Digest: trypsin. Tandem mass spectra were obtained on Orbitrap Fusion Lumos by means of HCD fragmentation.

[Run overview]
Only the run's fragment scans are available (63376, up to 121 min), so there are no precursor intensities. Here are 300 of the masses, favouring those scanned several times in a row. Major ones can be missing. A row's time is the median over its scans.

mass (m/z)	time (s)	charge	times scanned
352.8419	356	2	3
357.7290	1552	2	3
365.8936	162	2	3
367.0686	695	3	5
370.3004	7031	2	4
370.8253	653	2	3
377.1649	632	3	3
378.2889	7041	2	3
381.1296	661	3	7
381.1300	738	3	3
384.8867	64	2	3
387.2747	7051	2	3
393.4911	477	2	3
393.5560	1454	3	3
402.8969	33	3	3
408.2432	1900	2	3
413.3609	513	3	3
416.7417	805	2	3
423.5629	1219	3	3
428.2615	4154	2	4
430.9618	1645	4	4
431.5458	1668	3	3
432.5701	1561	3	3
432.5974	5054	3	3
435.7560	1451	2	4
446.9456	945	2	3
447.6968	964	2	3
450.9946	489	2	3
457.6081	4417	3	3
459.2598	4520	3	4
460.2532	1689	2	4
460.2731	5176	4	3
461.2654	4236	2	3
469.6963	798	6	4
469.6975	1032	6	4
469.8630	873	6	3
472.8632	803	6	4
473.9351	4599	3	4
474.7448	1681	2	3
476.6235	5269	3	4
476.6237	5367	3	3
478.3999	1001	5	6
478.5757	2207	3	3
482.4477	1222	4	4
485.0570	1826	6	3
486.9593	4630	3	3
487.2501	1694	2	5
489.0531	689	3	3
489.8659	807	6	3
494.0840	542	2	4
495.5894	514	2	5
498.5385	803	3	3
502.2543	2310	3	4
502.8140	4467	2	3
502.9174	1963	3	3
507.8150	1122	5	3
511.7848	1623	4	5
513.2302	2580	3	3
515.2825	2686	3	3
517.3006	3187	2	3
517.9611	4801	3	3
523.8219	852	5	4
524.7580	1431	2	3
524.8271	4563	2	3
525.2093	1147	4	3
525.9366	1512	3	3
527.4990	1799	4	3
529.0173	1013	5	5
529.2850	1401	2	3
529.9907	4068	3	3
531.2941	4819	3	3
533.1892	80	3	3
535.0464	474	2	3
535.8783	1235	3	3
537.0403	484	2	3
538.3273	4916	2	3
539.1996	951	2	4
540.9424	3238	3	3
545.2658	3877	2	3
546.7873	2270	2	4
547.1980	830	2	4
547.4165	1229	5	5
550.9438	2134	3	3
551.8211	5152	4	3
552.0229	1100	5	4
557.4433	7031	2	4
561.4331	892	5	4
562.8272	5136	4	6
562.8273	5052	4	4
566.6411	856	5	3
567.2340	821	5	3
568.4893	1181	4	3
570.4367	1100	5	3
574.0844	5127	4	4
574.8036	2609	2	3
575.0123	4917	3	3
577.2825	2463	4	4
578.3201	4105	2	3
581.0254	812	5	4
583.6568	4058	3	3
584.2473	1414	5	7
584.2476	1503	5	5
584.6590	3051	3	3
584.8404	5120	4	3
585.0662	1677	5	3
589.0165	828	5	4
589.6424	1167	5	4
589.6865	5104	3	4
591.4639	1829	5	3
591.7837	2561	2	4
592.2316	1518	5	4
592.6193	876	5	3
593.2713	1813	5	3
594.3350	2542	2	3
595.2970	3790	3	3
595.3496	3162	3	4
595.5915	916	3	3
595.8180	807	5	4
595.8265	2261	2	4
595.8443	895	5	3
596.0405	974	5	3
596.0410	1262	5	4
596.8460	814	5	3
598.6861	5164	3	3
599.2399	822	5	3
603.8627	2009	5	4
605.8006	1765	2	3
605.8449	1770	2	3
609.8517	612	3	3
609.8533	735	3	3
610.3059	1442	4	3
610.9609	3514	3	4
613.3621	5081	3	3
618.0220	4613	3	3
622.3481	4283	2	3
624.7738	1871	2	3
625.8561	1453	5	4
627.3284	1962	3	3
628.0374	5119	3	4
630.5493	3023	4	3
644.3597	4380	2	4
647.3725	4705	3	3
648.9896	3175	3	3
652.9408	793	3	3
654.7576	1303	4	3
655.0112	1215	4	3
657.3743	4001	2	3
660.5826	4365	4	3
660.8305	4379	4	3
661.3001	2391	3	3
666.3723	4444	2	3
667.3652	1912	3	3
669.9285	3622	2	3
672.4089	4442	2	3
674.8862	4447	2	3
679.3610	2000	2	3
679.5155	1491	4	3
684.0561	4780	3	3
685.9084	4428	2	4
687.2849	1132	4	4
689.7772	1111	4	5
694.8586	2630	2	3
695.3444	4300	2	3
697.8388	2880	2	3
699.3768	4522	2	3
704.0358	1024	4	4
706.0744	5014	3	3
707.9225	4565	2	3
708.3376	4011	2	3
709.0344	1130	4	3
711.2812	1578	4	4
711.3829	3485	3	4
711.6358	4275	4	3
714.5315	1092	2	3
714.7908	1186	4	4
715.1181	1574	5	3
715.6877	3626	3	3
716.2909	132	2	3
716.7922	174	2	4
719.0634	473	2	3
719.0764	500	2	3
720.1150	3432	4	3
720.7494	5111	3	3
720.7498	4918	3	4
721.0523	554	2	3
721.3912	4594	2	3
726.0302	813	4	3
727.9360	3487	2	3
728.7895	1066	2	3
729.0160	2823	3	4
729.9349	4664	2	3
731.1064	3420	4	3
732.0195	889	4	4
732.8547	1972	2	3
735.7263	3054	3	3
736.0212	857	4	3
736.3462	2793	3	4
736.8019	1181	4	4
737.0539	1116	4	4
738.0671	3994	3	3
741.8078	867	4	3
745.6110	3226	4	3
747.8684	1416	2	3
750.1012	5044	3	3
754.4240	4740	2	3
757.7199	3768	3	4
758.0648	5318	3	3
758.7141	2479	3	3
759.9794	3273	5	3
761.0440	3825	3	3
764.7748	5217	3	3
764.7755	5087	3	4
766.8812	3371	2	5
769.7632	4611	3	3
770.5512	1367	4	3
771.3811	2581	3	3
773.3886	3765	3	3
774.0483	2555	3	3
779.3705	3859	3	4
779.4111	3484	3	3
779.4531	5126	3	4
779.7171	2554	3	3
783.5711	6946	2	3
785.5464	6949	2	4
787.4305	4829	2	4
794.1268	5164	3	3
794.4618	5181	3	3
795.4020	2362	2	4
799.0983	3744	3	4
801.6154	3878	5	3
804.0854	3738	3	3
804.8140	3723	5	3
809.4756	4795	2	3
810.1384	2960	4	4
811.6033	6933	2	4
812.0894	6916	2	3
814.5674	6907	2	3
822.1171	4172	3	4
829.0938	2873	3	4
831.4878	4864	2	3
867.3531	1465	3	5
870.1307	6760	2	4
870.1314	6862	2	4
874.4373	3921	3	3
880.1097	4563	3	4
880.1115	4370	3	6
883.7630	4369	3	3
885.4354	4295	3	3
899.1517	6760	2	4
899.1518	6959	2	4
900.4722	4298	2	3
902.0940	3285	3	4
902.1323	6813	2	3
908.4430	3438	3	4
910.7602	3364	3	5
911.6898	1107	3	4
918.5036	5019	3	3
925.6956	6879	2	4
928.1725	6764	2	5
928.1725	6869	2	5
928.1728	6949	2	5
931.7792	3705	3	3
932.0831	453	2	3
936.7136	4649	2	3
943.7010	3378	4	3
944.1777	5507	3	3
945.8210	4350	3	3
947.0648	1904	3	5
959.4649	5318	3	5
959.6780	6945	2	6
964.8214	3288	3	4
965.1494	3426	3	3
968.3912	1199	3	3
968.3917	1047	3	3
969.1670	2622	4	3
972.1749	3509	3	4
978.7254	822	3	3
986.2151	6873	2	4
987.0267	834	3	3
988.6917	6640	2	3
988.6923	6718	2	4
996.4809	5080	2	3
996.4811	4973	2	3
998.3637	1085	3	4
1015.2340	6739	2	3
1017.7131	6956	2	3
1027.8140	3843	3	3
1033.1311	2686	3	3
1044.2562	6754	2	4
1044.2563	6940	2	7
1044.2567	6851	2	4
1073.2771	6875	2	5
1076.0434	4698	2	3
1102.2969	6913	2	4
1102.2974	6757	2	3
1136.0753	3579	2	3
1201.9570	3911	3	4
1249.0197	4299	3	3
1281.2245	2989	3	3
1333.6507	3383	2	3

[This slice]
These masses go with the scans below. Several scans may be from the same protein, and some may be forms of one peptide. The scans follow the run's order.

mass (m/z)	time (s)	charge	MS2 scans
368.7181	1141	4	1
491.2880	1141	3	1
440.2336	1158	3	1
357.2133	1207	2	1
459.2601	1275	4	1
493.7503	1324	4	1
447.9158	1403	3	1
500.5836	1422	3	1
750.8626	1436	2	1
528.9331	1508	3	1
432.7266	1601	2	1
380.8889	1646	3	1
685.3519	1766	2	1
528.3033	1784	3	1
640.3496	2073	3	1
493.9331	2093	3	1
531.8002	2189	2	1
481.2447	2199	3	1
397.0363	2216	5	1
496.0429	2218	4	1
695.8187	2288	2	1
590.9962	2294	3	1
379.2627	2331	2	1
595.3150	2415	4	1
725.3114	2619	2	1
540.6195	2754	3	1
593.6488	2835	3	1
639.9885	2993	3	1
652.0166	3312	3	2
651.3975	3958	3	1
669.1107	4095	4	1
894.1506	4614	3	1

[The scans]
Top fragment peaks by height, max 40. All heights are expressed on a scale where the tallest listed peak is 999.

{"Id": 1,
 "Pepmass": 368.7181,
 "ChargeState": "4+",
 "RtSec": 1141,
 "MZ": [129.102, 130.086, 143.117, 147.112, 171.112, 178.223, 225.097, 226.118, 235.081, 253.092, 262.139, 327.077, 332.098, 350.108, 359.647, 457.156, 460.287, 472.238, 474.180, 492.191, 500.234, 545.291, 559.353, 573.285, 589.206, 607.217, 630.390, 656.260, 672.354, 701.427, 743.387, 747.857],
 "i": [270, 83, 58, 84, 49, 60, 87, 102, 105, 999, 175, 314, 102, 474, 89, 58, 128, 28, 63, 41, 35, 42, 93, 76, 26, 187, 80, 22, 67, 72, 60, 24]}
What each peak is: 147.112 -> y1 | 460.287 -> y4 | 559.353 -> y5 | 630.390 -> y6 | 701.427 -> y7 | 573.285 -> b5 | 672.354 -> b6 | 129.102 -> y1-H2O | 130.086 -> y1-NH3 | 545.291 -> a5
Leading candidate: VTKEDVVAAVANKK (confidence 0.99)

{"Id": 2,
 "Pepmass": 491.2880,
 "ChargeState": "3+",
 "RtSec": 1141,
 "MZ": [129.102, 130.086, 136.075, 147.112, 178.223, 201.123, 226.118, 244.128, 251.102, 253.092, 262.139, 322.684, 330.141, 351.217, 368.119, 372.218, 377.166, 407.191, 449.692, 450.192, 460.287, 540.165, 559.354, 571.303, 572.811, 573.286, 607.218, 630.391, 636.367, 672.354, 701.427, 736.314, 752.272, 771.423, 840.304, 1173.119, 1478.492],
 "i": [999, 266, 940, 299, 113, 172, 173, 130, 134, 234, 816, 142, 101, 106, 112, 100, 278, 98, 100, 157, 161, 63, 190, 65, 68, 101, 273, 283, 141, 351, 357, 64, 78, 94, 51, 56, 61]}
The same neutral mass as scan 1, in a different charge state and at about the same time. The peaks in common include that scan's b5, b6, y1, y4, y5, y6 and y7.
What each peak is: 147.112 -> y1 | 460.287 -> y4 | 559.354 -> y5 | 630.391 -> y6 | 701.427 -> y7 | 351.217 -> y7 2+ | 636.367 -> y12 2+ | 201.123 -> b2 | 573.286 -> b5 | 672.354 -> b6 | 771.423 -> b7 | 129.102 -> y1-H2O | 130.086 -> y1-NH3
Leading candidate: VTKEDVVAAVANKK (confidence 0.99)

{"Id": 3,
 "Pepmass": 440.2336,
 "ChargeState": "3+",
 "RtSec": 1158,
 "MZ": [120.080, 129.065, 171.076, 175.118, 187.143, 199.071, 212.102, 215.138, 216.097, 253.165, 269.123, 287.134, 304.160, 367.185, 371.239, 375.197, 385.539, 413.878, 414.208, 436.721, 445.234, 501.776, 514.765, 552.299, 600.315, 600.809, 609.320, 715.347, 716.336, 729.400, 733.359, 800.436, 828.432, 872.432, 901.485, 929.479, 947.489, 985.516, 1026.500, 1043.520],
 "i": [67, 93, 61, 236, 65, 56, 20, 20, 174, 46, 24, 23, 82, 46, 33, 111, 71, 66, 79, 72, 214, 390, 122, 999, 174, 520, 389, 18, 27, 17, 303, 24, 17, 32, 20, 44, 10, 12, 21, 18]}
What each peak is: 175.118 -> y1 | 304.160 -> y2 | 609.320 -> y11 2+ | 371.239 -> b3 | 901.485 -> b8 | 287.134 -> y2-NH3 | 1043.520 -> y10-H2O | 600.809 -> y11-NH3 2+
Leading candidate: TRLWGSLSGGER (confidence 0.90)

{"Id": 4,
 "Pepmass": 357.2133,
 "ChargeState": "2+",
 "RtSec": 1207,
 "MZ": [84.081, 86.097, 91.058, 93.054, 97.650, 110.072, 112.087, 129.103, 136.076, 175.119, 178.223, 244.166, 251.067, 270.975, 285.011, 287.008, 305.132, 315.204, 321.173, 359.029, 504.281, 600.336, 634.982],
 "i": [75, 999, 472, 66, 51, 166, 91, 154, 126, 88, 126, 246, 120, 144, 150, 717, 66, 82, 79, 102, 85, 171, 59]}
What each peak is: 244.166 -> y2 | 315.204 -> y3 | 600.336 -> y6 | 129.103 -> y1-H2O | 84.081 -> immonium K-NH3 | 86.097 -> immonium L/I
Leading candidate: IGIDAPK (confidence 0.60)

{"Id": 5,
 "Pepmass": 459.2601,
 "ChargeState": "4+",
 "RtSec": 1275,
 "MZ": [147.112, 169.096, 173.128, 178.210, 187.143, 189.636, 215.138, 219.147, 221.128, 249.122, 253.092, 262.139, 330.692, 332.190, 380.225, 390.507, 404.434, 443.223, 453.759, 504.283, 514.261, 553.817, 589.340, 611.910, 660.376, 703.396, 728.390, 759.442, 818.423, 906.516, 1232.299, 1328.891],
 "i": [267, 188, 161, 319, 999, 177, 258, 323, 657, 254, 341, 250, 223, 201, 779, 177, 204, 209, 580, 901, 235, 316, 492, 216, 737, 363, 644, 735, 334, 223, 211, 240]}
What each peak is: 147.112 -> y1 | 332.190 -> y3 | 589.340 -> y5 | 660.376 -> y6 | 330.692 -> y6 2+ | 759.442 -> y7 | 380.225 -> y7 2+ | 906.516 -> y8 | 453.759 -> y8 2+ | 504.283 -> y9 2+ | 553.817 -> y10 2+ | 215.138 -> b2 | 728.390 -> b7 | 187.143 -> a2 | 221.128 -> internal TF-CO | 249.122 -> internal TF | 443.223 -> internal KEGQ
Leading candidate: TLKEGQAVTFVATRGQK (confidence 0.99)

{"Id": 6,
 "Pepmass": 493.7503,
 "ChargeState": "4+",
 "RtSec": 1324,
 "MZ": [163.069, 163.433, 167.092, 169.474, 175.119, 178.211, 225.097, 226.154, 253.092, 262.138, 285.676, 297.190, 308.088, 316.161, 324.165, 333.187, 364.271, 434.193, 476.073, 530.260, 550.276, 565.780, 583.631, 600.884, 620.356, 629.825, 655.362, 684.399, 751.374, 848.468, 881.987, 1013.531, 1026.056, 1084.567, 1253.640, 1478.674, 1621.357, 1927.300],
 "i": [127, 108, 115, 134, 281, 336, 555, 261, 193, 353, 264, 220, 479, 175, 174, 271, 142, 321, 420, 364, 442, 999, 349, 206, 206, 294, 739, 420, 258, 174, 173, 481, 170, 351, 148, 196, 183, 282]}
What each peak is: 175.119 -> y1 | 530.260 -> y9 2+ | 565.780 -> y10 2+ | 629.825 -> y11 2+ | 751.374 -> y13 2+ | 550.276 -> y14 3+ | 225.097 -> b2 | 324.165 -> b3
Leading candidate: SHVFGWKAEEAVENGRR (confidence 0.90)

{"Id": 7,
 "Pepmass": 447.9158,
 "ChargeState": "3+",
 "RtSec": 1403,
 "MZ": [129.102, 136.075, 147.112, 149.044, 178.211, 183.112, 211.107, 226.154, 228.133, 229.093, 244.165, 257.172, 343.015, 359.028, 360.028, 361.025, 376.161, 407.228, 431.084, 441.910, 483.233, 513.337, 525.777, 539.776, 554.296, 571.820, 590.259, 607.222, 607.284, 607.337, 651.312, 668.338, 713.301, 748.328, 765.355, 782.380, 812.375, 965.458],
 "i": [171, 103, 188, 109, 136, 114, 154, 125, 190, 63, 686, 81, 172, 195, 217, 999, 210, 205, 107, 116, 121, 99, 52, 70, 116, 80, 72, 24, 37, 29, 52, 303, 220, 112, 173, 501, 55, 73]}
What each peak is: 147.112 -> y1 | 513.337 -> y5 | 257.172 -> y5 2+ | 571.820 -> y11 2+ | 607.337 -> y12 2+ | 129.102 -> y1-H2O | 713.301 -> b7-NH3 | 812.375 -> b8-NH3 | 965.458 -> b10-H2O | 483.233 -> b10-H2O 2+ | 539.776 -> b11-H2O 2+ | 441.910 -> precursor-H2O 3+
Leading candidate: QAAMRGDVPGLVK (confidence 0.90)

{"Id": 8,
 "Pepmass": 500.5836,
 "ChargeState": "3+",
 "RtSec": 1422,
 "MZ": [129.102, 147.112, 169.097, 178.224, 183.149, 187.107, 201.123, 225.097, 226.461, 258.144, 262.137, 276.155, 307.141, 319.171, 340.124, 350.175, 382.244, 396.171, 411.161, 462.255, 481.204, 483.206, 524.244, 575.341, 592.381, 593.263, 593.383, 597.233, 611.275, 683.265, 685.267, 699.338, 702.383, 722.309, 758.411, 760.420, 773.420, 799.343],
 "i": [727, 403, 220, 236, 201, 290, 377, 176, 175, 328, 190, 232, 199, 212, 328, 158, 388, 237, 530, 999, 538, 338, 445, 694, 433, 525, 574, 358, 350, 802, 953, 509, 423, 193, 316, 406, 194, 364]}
What each peak is: 147.112 -> y1 | 276.155 -> y2 | 462.255 -> y4 | 575.341 -> y5 | 760.420 -> y7 | 225.097 -> b2 | 340.124 -> b3 | 411.161 -> b4 | 524.244 -> b5 | 611.275 -> b6 | 129.102 -> y1-H2O | 258.144 -> y2-H2O | 593.263 -> b6-H2O | 722.309 -> b7-H2O
Leading candidate: SHDALSENALSVEK (confidence 0.99)

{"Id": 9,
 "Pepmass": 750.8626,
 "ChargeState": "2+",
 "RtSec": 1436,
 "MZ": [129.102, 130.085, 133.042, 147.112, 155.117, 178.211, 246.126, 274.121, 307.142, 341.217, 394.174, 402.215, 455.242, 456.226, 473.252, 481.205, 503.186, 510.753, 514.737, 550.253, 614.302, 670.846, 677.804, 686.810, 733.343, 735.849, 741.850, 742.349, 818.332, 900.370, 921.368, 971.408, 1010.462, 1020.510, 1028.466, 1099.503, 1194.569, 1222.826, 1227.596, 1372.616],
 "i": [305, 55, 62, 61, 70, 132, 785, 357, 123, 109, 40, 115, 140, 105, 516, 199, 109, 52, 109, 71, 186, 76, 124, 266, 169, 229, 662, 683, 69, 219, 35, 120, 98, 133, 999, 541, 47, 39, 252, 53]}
What each peak is: 147.112 -> y1 | 900.370 -> b8 | 971.408 -> b9 | 129.102 -> y1-H2O | 130.085 -> y1-NH3 | 741.850 -> precursor-H2O 2+ | 742.349 -> precursor-NH3 2+ | 133.042 -> immonium C(cam)
Leading candidate: LDAPMPDC(cam)AGVGAVK (confidence 0.60)

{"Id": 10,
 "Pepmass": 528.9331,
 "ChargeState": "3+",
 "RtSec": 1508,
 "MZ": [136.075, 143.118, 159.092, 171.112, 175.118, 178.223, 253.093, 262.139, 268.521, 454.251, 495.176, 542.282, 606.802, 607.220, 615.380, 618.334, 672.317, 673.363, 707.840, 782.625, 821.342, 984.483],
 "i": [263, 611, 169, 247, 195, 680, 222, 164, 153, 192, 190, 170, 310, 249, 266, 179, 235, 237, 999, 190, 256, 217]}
What each peak is: 175.118 -> y1 | 673.363 -> y6 | 984.483 -> y9 | 542.282 -> y10 2+ | 606.802 -> y11 2+ | 672.317 -> y12 2+ | 707.840 -> y13 2+ | 171.112 -> b2 | 143.118 -> a2
Leading candidate: AVAMEVSSHALEQGR (confidence 0.99)

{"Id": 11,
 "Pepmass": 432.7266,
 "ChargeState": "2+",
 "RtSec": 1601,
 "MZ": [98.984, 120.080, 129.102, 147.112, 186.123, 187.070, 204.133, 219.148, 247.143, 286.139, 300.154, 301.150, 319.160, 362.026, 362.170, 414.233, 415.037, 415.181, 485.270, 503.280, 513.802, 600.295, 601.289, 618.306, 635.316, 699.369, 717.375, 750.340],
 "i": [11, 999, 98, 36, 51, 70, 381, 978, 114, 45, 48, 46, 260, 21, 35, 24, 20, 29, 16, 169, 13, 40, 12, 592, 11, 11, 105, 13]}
What each peak is: 147.112 -> y1 | 204.133 -> y2 | 503.280 -> y5 | 618.306 -> y6 | 717.375 -> y7 | 247.143 -> b2 | 362.170 -> b3 | 129.102 -> y1-H2O | 186.123 -> y2-H2O | 485.270 -> y5-H2O | 600.295 -> y6-H2O | 699.369 -> y7-H2O | 219.148 -> a2 | 187.070 -> internal EG | 286.139 -> internal DVA | 300.154 -> internal VAE | 415.181 -> internal DVAE | 120.080 -> immonium F
Leading candidate: FVDVAEGK (confidence 0.55); or FVVDAEGK (confidence 0.10)

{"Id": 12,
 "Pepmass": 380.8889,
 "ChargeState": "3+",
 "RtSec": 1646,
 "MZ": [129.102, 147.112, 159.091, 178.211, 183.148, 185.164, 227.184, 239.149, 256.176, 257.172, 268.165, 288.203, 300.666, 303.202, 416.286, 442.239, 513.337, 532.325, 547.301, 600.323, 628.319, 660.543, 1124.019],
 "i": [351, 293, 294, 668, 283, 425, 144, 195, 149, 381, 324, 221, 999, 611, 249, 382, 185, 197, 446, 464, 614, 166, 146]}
What each peak is: 147.112 -> y1 | 303.202 -> y3 | 416.286 -> y4 | 513.337 -> y5 | 257.172 -> y5 2+ | 256.176 -> b2 | 442.239 -> b4 | 628.319 -> b5 | 129.102 -> y1-H2O | 239.149 -> b2-NH3 | 600.323 -> a5 | 268.165 -> internal PIG | 159.091 -> immonium W
Leading candidate: VREGWPIGVK (confidence 0.99)

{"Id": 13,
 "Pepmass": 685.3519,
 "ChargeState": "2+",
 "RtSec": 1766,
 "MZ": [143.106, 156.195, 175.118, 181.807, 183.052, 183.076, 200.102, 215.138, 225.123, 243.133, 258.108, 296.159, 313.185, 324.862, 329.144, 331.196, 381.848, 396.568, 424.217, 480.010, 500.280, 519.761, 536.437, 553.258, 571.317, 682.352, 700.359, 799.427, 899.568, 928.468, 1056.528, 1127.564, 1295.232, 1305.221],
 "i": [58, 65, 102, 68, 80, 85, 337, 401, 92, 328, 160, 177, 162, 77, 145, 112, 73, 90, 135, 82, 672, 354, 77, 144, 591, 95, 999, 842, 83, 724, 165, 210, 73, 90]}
What each peak is: 175.118 -> y1 | 500.280 -> y4 | 571.317 -> y5 | 700.359 -> y6 | 799.427 -> y7 | 928.468 -> y8 | 1056.528 -> y9 | 1127.564 -> y10 | 243.133 -> b2 | 682.352 -> y6-H2O | 519.761 -> y9-H2O 2+ | 225.123 -> b2-H2O | 296.159 -> b3-H2O | 424.217 -> b4-H2O | 553.258 -> b5-H2O | 215.138 -> a2 | 200.102 -> internal AQ | 258.108 -> internal QE | 313.185 -> internal LAQ | 329.144 -> internal AQE
Leading candidate: ELAQEVEAPVER (confidence 0.99)

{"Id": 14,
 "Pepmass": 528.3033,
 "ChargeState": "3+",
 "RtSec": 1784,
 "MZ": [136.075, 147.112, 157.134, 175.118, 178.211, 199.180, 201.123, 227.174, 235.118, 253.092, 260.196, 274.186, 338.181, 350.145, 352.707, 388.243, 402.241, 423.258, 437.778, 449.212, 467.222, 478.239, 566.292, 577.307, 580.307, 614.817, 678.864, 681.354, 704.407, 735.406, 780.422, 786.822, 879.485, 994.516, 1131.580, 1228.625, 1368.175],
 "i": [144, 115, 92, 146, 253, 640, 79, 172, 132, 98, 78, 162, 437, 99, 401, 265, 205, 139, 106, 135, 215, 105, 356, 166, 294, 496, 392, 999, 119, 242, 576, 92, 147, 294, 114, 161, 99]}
What each peak is: 175.118 -> y1 | 338.181 -> y2 | 467.222 -> y3 | 580.307 -> y4 | 681.354 -> y5 | 780.422 -> y6 | 879.485 -> y7 | 994.516 -> y8 | 1131.580 -> y9 | 566.292 -> y9 2+ | 1228.625 -> y10 | 614.817 -> y10 2+ | 678.864 -> y11 2+ | 735.406 -> y12 2+ | 227.174 -> b2 | 704.407 -> b6 | 352.707 -> b6 2+ | 402.241 -> b7 2+ | 449.212 -> y3-H2O | 199.180 -> a2 | 201.123 -> internal VT | 235.118 -> internal PH | 253.092 -> internal HD | 350.145 -> internal PHD | 478.239 -> internal KPHD | 136.075 -> immonium Y
Leading candidate: ILKPHDVVTLEYR (confidence 0.99)

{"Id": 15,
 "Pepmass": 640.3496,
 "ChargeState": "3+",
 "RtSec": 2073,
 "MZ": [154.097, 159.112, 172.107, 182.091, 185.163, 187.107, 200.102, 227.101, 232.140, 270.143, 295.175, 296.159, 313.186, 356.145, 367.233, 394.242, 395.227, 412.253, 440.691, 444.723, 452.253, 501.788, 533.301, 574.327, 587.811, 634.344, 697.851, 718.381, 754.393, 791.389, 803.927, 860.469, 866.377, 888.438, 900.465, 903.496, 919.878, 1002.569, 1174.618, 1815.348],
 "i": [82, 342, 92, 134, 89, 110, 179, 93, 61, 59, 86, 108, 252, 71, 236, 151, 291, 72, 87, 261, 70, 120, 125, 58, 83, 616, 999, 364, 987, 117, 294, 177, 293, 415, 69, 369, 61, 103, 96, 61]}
What each peak is: 574.327 -> y5 | 718.381 -> y7 | 903.496 -> y9 | 452.253 -> y9 2+ | 1002.569 -> y10 | 501.788 -> y10 2+ | 1174.618 -> y12 | 587.811 -> y12 2+ | 697.851 -> y14 2+ | 754.393 -> y15 2+ | 803.927 -> y16 2+ | 860.469 -> y17 2+ | 200.102 -> b2 | 313.186 -> b3 | 412.253 -> b4 | 182.091 -> b2-H2O | 295.175 -> b3-H2O | 296.159 -> b3-NH3 | 394.242 -> b4-H2O | 395.227 -> b4-NH3 | 172.107 -> a2 | 634.344 -> precursor-H2O 3+
Leading candidate: QALVIGYGDVGKGSAQSLR (confidence 0.99)

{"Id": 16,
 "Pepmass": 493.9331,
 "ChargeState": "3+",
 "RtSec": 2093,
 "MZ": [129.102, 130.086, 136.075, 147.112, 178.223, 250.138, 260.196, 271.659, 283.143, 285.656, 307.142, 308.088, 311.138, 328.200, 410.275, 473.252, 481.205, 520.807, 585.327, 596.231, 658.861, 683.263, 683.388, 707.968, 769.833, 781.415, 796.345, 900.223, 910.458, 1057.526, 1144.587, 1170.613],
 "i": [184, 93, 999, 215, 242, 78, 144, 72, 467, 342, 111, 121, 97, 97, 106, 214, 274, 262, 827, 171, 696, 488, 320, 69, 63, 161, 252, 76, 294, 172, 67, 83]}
What each peak is: 147.112 -> y1 | 260.196 -> y2 | 520.807 -> y9 2+ | 585.327 -> y10 2+ | 658.861 -> y11 2+ | 311.138 -> b2 | 129.102 -> y1-H2O | 130.086 -> y1-NH3 | 283.143 -> a2 | 136.075 -> immonium Y
Leading candidate: YFEGRPVIEELK (confidence 0.90)
Further peaks fit a co-eluting peptide: C(cam)LKAPILSDSSC(cam)K [z=3] - 307.142 -> y2 | 473.252 -> b4 | 481.205 -> y4 | 596.231 -> y5 | 683.263 -> y6 | 683.388 -> b6 | 796.345 -> y7

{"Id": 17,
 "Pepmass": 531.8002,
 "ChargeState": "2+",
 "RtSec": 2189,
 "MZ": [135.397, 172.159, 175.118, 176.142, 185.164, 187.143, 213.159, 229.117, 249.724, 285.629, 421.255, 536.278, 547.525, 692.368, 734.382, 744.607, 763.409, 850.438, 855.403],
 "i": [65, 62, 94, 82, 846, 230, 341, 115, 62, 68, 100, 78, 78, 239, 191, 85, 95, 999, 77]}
What each peak is: 175.118 -> y1 | 421.255 -> y3 | 536.278 -> y4 | 692.368 -> y6 | 763.409 -> y7 | 850.438 -> y8 | 213.159 -> b2 | 185.164 -> a2
Leading candidate: LVSAGVDFVR (confidence 0.99)

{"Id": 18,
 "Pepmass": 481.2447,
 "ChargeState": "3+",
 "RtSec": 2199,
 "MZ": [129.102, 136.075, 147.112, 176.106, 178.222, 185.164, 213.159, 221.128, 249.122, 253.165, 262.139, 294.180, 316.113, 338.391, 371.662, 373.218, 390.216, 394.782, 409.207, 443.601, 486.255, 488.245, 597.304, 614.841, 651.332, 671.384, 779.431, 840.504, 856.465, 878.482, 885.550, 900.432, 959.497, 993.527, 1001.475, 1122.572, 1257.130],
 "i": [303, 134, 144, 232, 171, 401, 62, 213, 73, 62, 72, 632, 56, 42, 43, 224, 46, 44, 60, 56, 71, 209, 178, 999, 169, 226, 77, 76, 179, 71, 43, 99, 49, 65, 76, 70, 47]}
What each peak is: 147.112 -> y1 | 294.180 -> y2 | 409.207 -> y3 | 651.332 -> y5 | 779.431 -> y6 | 390.216 -> y6 2+ | 993.527 -> y8 | 1122.572 -> y9 | 597.304 -> y10 2+ | 249.122 -> b2 | 129.102 -> y1-H2O | 221.128 -> a2 | 316.113 -> internal AED | 486.255 -> internal KEID
Leading candidate: FTAEDVKEIDFK (confidence 0.99)
Further peaks fit a co-eluting peptide: VILRPNFIDTPR [z=3] - 213.159 -> b2 | 373.218 -> y3 | 488.245 -> y4 | 840.504 -> b7 | 959.497 -> y8

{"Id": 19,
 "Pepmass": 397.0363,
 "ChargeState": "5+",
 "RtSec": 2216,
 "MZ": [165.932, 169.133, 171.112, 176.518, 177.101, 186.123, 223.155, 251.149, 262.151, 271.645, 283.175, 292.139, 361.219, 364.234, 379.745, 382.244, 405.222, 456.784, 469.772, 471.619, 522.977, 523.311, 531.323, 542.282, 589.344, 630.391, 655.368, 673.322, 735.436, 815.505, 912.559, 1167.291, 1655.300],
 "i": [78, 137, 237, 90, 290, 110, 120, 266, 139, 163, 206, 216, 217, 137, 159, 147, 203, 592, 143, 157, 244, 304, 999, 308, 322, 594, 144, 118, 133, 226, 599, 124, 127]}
What each peak is: 262.151 -> y2 | 361.219 -> y3 | 531.323 -> y5 | 630.391 -> y6 | 379.745 -> y7 2+ | 815.505 -> y8 | 912.559 -> y9 | 456.784 -> y9 2+ | 471.619 -> y13 3+ | 735.436 -> y14 2+ | 522.977 -> y15 3+ | 171.112 -> b2 | 186.123 -> internal GK | 223.155 -> internal HI-CO | 251.149 -> internal HI | 283.175 -> internal PGK | 292.139 -> internal PGH | 364.234 -> internal IHL | 382.244 -> internal PGKV | 405.222 -> internal PGHI | 542.282 -> internal PGHIH | 655.368 -> internal PGHIHL | 523.311 -> y15 3+ isotope
Leading candidate: IGIMPGHIHLPGKVGIVSR (confidence 0.99)

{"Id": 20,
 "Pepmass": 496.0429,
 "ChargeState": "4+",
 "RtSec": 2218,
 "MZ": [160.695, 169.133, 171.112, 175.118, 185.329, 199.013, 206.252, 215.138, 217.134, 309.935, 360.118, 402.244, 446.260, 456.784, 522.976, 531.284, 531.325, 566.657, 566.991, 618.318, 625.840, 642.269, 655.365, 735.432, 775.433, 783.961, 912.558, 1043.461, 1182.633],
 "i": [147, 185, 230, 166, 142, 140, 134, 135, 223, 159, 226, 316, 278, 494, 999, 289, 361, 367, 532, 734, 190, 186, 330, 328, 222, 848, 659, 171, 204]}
Same neutral mass as scan 19, in a different charge state and at about the same time. The peaks in common include scan 19's b2, y5, y9, y9 2+, y14 2+ and y15 3+.
What each peak is: 175.118 -> y1 | 531.325 -> y5 | 912.558 -> y9 | 456.784 -> y9 2+ | 735.432 -> y14 2+ | 783.961 -> y15 2+ | 522.976 -> y15 3+ | 566.657 -> y16 3+ | 171.112 -> b2 | 655.365 -> internal PGHIHL | 566.991 -> y16 3+ isotope
Leading candidate: IGIMPGHIHLPGKVGIVSR (confidence 0.90)

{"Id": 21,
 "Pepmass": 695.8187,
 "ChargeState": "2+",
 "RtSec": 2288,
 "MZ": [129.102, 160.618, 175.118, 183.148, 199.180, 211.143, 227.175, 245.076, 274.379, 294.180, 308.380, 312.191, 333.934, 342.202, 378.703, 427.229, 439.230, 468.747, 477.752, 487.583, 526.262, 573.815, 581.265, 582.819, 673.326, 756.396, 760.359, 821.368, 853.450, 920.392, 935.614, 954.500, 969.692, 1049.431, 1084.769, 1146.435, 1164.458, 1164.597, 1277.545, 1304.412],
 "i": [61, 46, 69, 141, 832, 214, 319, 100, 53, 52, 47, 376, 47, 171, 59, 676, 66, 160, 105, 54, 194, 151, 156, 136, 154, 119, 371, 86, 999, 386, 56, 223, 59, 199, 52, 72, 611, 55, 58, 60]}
What each peak is: 175.118 -> y1 | 439.230 -> y3 | 526.262 -> y4 | 673.326 -> y5 | 760.359 -> y6 | 920.392 -> y7 | 1049.431 -> y8 | 1164.458 -> y9 | 1277.545 -> y10 | 227.175 -> b2 | 342.202 -> b3 | 1146.435 -> y9-H2O | 199.180 -> a2 | 245.076 -> internal N(deam)E
Leading candidate: LLN(deam)EC(cam)SFSYTR (confidence 0.99)

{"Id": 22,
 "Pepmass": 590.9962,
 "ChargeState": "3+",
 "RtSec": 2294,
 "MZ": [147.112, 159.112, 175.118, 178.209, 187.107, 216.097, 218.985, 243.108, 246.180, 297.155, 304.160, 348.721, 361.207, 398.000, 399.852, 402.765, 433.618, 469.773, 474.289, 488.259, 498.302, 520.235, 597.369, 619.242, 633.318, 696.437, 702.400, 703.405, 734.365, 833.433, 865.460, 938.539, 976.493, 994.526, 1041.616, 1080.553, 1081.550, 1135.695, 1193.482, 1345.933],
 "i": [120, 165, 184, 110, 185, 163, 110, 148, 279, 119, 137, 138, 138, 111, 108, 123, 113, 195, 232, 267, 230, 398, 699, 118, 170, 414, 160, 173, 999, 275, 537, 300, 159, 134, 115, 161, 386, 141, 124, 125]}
What each peak is: 175.118 -> y1 | 304.160 -> y2 | 520.235 -> y4 | 633.318 -> y5 | 734.365 -> y6 | 833.433 -> y7 | 498.302 -> b4 | 597.369 -> b5 | 696.437 -> b6 | 348.721 -> b6 2+ | 938.539 -> b8 | 469.773 -> b8 2+ | 243.108 -> internal NQ
Leading candidate: R(me)LDVVVNQVTISEER (confidence 0.45); or RLD(me)VVVNQVTISEER (confidence 0.40)

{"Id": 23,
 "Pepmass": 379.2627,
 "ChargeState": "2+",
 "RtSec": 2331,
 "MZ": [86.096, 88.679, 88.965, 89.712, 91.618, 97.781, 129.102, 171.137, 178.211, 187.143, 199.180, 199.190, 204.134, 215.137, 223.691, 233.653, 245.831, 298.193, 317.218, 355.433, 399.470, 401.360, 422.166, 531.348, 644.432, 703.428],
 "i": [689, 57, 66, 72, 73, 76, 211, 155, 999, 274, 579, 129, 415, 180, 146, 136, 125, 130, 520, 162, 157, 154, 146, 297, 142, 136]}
What each peak is: 204.134 -> y2 | 317.218 -> y3 | 531.348 -> y5 | 644.432 -> y6 | 129.102 -> y1-H2O | 199.180 -> a2 | 187.143 -> internal LT-CO | 215.137 -> internal LT | 86.096 -> immonium L/I
Leading candidate: LLTILGK (confidence 0.70)

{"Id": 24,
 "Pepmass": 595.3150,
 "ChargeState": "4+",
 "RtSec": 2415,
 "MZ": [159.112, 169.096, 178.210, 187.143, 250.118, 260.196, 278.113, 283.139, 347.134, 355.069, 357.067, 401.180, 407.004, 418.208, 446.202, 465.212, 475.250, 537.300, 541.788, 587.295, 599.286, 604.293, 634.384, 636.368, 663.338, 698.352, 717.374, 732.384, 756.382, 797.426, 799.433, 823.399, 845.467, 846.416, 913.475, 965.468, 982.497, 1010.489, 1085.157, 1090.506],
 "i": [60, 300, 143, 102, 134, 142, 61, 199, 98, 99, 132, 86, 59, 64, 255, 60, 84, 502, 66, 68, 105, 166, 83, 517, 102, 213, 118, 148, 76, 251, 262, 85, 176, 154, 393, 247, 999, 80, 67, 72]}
What each peak is: 599.286 -> y5 | 698.352 -> y6 | 797.426 -> y7 | 663.338 -> y13 2+ | 823.399 -> b8-H2O
Leading candidate: EALQRGEGVLADTGALVVETGHR (confidence 0.60)
Further peaks fit a co-eluting peptide: AQKLEADLAELEAEGAK [z=3] - 475.250 -> y5 | 604.293 -> y6 | 717.374 -> y7 | 846.416 -> y8

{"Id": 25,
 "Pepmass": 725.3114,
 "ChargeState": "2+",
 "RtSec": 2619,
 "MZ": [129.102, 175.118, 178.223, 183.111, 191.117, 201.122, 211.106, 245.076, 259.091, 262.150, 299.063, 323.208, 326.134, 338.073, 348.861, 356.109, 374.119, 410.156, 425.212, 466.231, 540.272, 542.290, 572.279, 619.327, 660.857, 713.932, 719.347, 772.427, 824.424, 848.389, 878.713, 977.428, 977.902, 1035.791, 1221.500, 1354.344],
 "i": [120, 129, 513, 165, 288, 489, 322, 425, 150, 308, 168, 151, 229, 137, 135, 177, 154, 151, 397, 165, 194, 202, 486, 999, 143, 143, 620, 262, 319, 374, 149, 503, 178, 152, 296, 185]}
What each peak is: 175.118 -> y1 | 262.150 -> y2 | 425.212 -> y3 | 572.279 -> y4 | 719.347 -> y5 | 848.389 -> y6 | 977.428 -> y7 | 1221.500 -> y9 | 211.106 -> b2-H2O | 326.134 -> b3-H2O | 201.122 -> a2 | 245.076 -> internal DE | 259.091 -> internal EE | 356.109 -> internal DEE-H2O | 374.119 -> internal DEE
Leading candidate: EVDEEEFFYSR (confidence 0.99)

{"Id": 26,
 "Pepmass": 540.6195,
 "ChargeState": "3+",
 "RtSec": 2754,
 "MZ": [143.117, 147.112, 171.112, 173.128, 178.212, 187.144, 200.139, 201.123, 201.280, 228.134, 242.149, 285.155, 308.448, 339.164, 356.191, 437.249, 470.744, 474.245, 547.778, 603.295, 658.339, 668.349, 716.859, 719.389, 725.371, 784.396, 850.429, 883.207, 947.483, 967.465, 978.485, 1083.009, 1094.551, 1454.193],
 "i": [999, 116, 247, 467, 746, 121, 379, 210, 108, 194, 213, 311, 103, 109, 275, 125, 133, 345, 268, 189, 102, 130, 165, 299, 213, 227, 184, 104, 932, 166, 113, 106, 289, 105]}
What each peak is: 147.112 -> y1 | 719.389 -> y6 | 850.429 -> y7 | 947.483 -> y8 | 474.245 -> y8 2+ | 1094.551 -> y9 | 547.778 -> y9 2+ | 668.349 -> y11 2+ | 725.371 -> y12 2+ | 171.112 -> b2 | 285.155 -> b3 | 603.295 -> y10-NH3 2+ | 716.859 -> y12-NH3 2+ | 143.117 -> a2 | 200.139 -> internal LN-CO | 228.134 -> internal LN | 242.149 -> internal LQ | 356.191 -> internal NLQ
Leading candidate: GLNLQFPMSDELKK (confidence 0.99)

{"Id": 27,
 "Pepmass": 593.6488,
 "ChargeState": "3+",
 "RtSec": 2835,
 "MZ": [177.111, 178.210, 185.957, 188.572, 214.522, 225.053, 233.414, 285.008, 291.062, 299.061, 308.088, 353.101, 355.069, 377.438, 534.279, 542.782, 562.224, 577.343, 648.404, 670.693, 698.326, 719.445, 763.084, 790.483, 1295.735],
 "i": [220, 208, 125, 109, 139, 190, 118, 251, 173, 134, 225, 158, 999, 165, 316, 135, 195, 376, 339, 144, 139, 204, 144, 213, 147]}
What each peak is: 648.404 -> y5 | 719.445 -> y6 | 790.483 -> y7
Leading candidate: LGFDVNDDIAAPYIKK (confidence 0.60)

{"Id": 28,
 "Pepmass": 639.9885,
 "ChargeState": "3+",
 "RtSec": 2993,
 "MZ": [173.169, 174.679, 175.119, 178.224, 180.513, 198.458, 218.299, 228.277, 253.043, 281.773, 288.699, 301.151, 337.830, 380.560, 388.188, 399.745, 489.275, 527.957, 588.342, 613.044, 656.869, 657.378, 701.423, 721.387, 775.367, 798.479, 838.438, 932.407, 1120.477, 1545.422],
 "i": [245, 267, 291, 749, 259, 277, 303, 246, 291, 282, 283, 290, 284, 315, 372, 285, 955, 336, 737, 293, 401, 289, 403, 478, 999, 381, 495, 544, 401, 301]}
What each peak is: 175.119 -> y1 | 489.275 -> y5 | 588.342 -> y6 | 701.423 -> y7 | 798.479 -> y8 | 399.745 -> y8 2+ | 932.407 -> b10 | 1120.477 -> b12
Leading candidate: IGAGTSC(cam)GLDMGPLVTAAAR (confidence 0.90)

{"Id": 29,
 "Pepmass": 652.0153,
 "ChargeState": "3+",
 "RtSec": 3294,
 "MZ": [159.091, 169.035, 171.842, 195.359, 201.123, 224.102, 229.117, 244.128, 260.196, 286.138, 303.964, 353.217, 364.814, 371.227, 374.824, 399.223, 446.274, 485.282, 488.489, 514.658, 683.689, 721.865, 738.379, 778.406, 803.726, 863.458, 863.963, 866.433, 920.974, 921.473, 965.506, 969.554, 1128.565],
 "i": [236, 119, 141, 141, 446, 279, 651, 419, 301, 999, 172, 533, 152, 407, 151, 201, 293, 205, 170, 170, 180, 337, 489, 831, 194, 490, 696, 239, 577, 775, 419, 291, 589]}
What each peak is: 260.196 -> y2 | 446.274 -> y3 | 738.379 -> y5 | 866.433 -> y6 | 965.506 -> y7 | 1128.565 -> y8 | 721.865 -> y11 2+ | 778.406 -> y12 2+ | 863.458 -> y14 2+ | 920.974 -> y15 2+ | 229.117 -> b2 | 286.138 -> b3 | 399.223 -> b4 | 201.123 -> a2 | 371.227 -> a4 | 244.128 -> internal DK | 159.091 -> immonium W | 863.963 -> y14 2+ isotope | 921.473 -> y15 2+ isotope
Leading candidate: IDGILADKYVQYEWLK (confidence 0.99)

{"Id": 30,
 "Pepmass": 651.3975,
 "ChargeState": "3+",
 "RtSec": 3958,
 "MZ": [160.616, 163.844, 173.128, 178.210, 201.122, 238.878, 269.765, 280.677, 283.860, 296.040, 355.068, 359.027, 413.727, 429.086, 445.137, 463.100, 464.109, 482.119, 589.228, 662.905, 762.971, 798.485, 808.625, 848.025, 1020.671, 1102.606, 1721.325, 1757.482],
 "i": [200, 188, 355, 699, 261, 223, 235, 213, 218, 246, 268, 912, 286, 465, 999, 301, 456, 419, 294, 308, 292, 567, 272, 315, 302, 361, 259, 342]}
What each peak is: 662.905 -> y12 2+ | 762.971 -> y14 2+ | 798.485 -> y15 2+ | 848.025 -> y16 2+
Leading candidate: VGTVATVLQLLKLPDGTVK (confidence 0.60)

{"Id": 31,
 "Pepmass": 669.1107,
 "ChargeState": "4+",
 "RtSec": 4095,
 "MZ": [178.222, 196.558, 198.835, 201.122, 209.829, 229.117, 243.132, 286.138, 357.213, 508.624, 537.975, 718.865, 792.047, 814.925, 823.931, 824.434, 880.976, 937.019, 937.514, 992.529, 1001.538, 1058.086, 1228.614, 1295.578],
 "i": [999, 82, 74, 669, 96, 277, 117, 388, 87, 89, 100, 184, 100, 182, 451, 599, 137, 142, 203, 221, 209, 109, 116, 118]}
What each peak is: 1228.614 -> y10 | 718.865 -> y12 2+ | 823.931 -> y14 2+ | 937.019 -> y16 2+ | 1001.538 -> y17 2+ | 1058.086 -> y18 2+ | 229.117 -> b2 | 286.138 -> b3 | 357.213 -> y3-H2O | 814.925 -> y14-H2O 2+ | 992.529 -> y17-H2O 2+ | 201.122 -> a2 | 243.132 -> internal IE | 824.434 -> y14 2+ isotope | 937.514 -> y16 2+ isotope
Leading candidate: DLGVSSIELLPIHAFVNDQHLLDK (confidence 0.90)

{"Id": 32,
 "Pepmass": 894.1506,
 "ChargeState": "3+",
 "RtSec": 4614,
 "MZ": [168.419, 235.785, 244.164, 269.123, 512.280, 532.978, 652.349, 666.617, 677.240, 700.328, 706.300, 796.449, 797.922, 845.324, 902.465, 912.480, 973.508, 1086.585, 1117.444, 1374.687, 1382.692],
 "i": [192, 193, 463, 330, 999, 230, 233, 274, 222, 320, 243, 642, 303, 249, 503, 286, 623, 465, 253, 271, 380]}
What each peak is: 244.164 -> y2 | 512.280 -> y5 | 902.465 -> y8 | 973.508 -> y9 | 1086.585 -> y10 | 796.449 -> b8 | 1382.692 -> b14 | 269.123 -> internal PGN
Leading candidate: VGEGVQLLPMTAGEIVLAYNLPGNPK (confidence 0.90)

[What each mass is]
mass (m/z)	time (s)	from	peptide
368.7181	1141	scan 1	VTKEDVVAAVANKK
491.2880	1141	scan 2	VTKEDVVAAVANKK
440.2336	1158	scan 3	TRLWGSLSGGER
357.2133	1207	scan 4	IGIDAPK (uncertain)
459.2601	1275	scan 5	TLKEGQAVTFVATRGQK
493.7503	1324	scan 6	SHVFGWKAEEAVENGRR
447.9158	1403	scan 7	QAAMRGDVPGLVK
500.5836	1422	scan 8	SHDALSENALSVEK
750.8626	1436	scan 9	LDAPMPDC(cam)AGVGAVK (uncertain)
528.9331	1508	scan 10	AVAMEVSSHALEQGR
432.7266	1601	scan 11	FVDVAEGK (uncertain)
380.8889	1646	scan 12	VREGWPIGVK
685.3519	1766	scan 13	ELAQEVEAPVER
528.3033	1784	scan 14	ILKPHDVVTLEYR
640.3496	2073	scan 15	QALVIGYGDVGKGSAQSLR
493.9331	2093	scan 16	YFEGRPVIEELK
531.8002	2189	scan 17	LVSAGVDFVR
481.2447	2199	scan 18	FTAEDVKEIDFK
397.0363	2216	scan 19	IGIMPGHIHLPGKVGIVSR
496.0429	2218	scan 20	IGIMPGHIHLPGKVGIVSR
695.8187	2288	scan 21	LLN(deam)EC(cam)SFSYTR
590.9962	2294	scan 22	R(me)LDVVVNQVTISEER (site uncertain)
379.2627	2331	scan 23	LLTILGK (uncertain)
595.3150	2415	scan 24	EALQRGEGVLADTGALVVETGHR (uncertain)
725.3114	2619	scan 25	EVDEEEFFYSR
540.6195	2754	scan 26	GLNLQFPMSDELKK
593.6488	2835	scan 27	LGFDVNDDIAAPYIKK (uncertain)
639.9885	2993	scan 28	IGAGTSC(cam)GLDMGPLVTAAAR
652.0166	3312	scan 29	IDGILADKYVQYEWLK
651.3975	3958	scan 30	VGTVATVLQLLKLPDGTVK (uncertain)
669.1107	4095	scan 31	DLGVSSIELLPIHAFVNDQHLLDK
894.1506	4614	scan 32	VGEGVQLLPMTAGEIVLAYNLPGNPK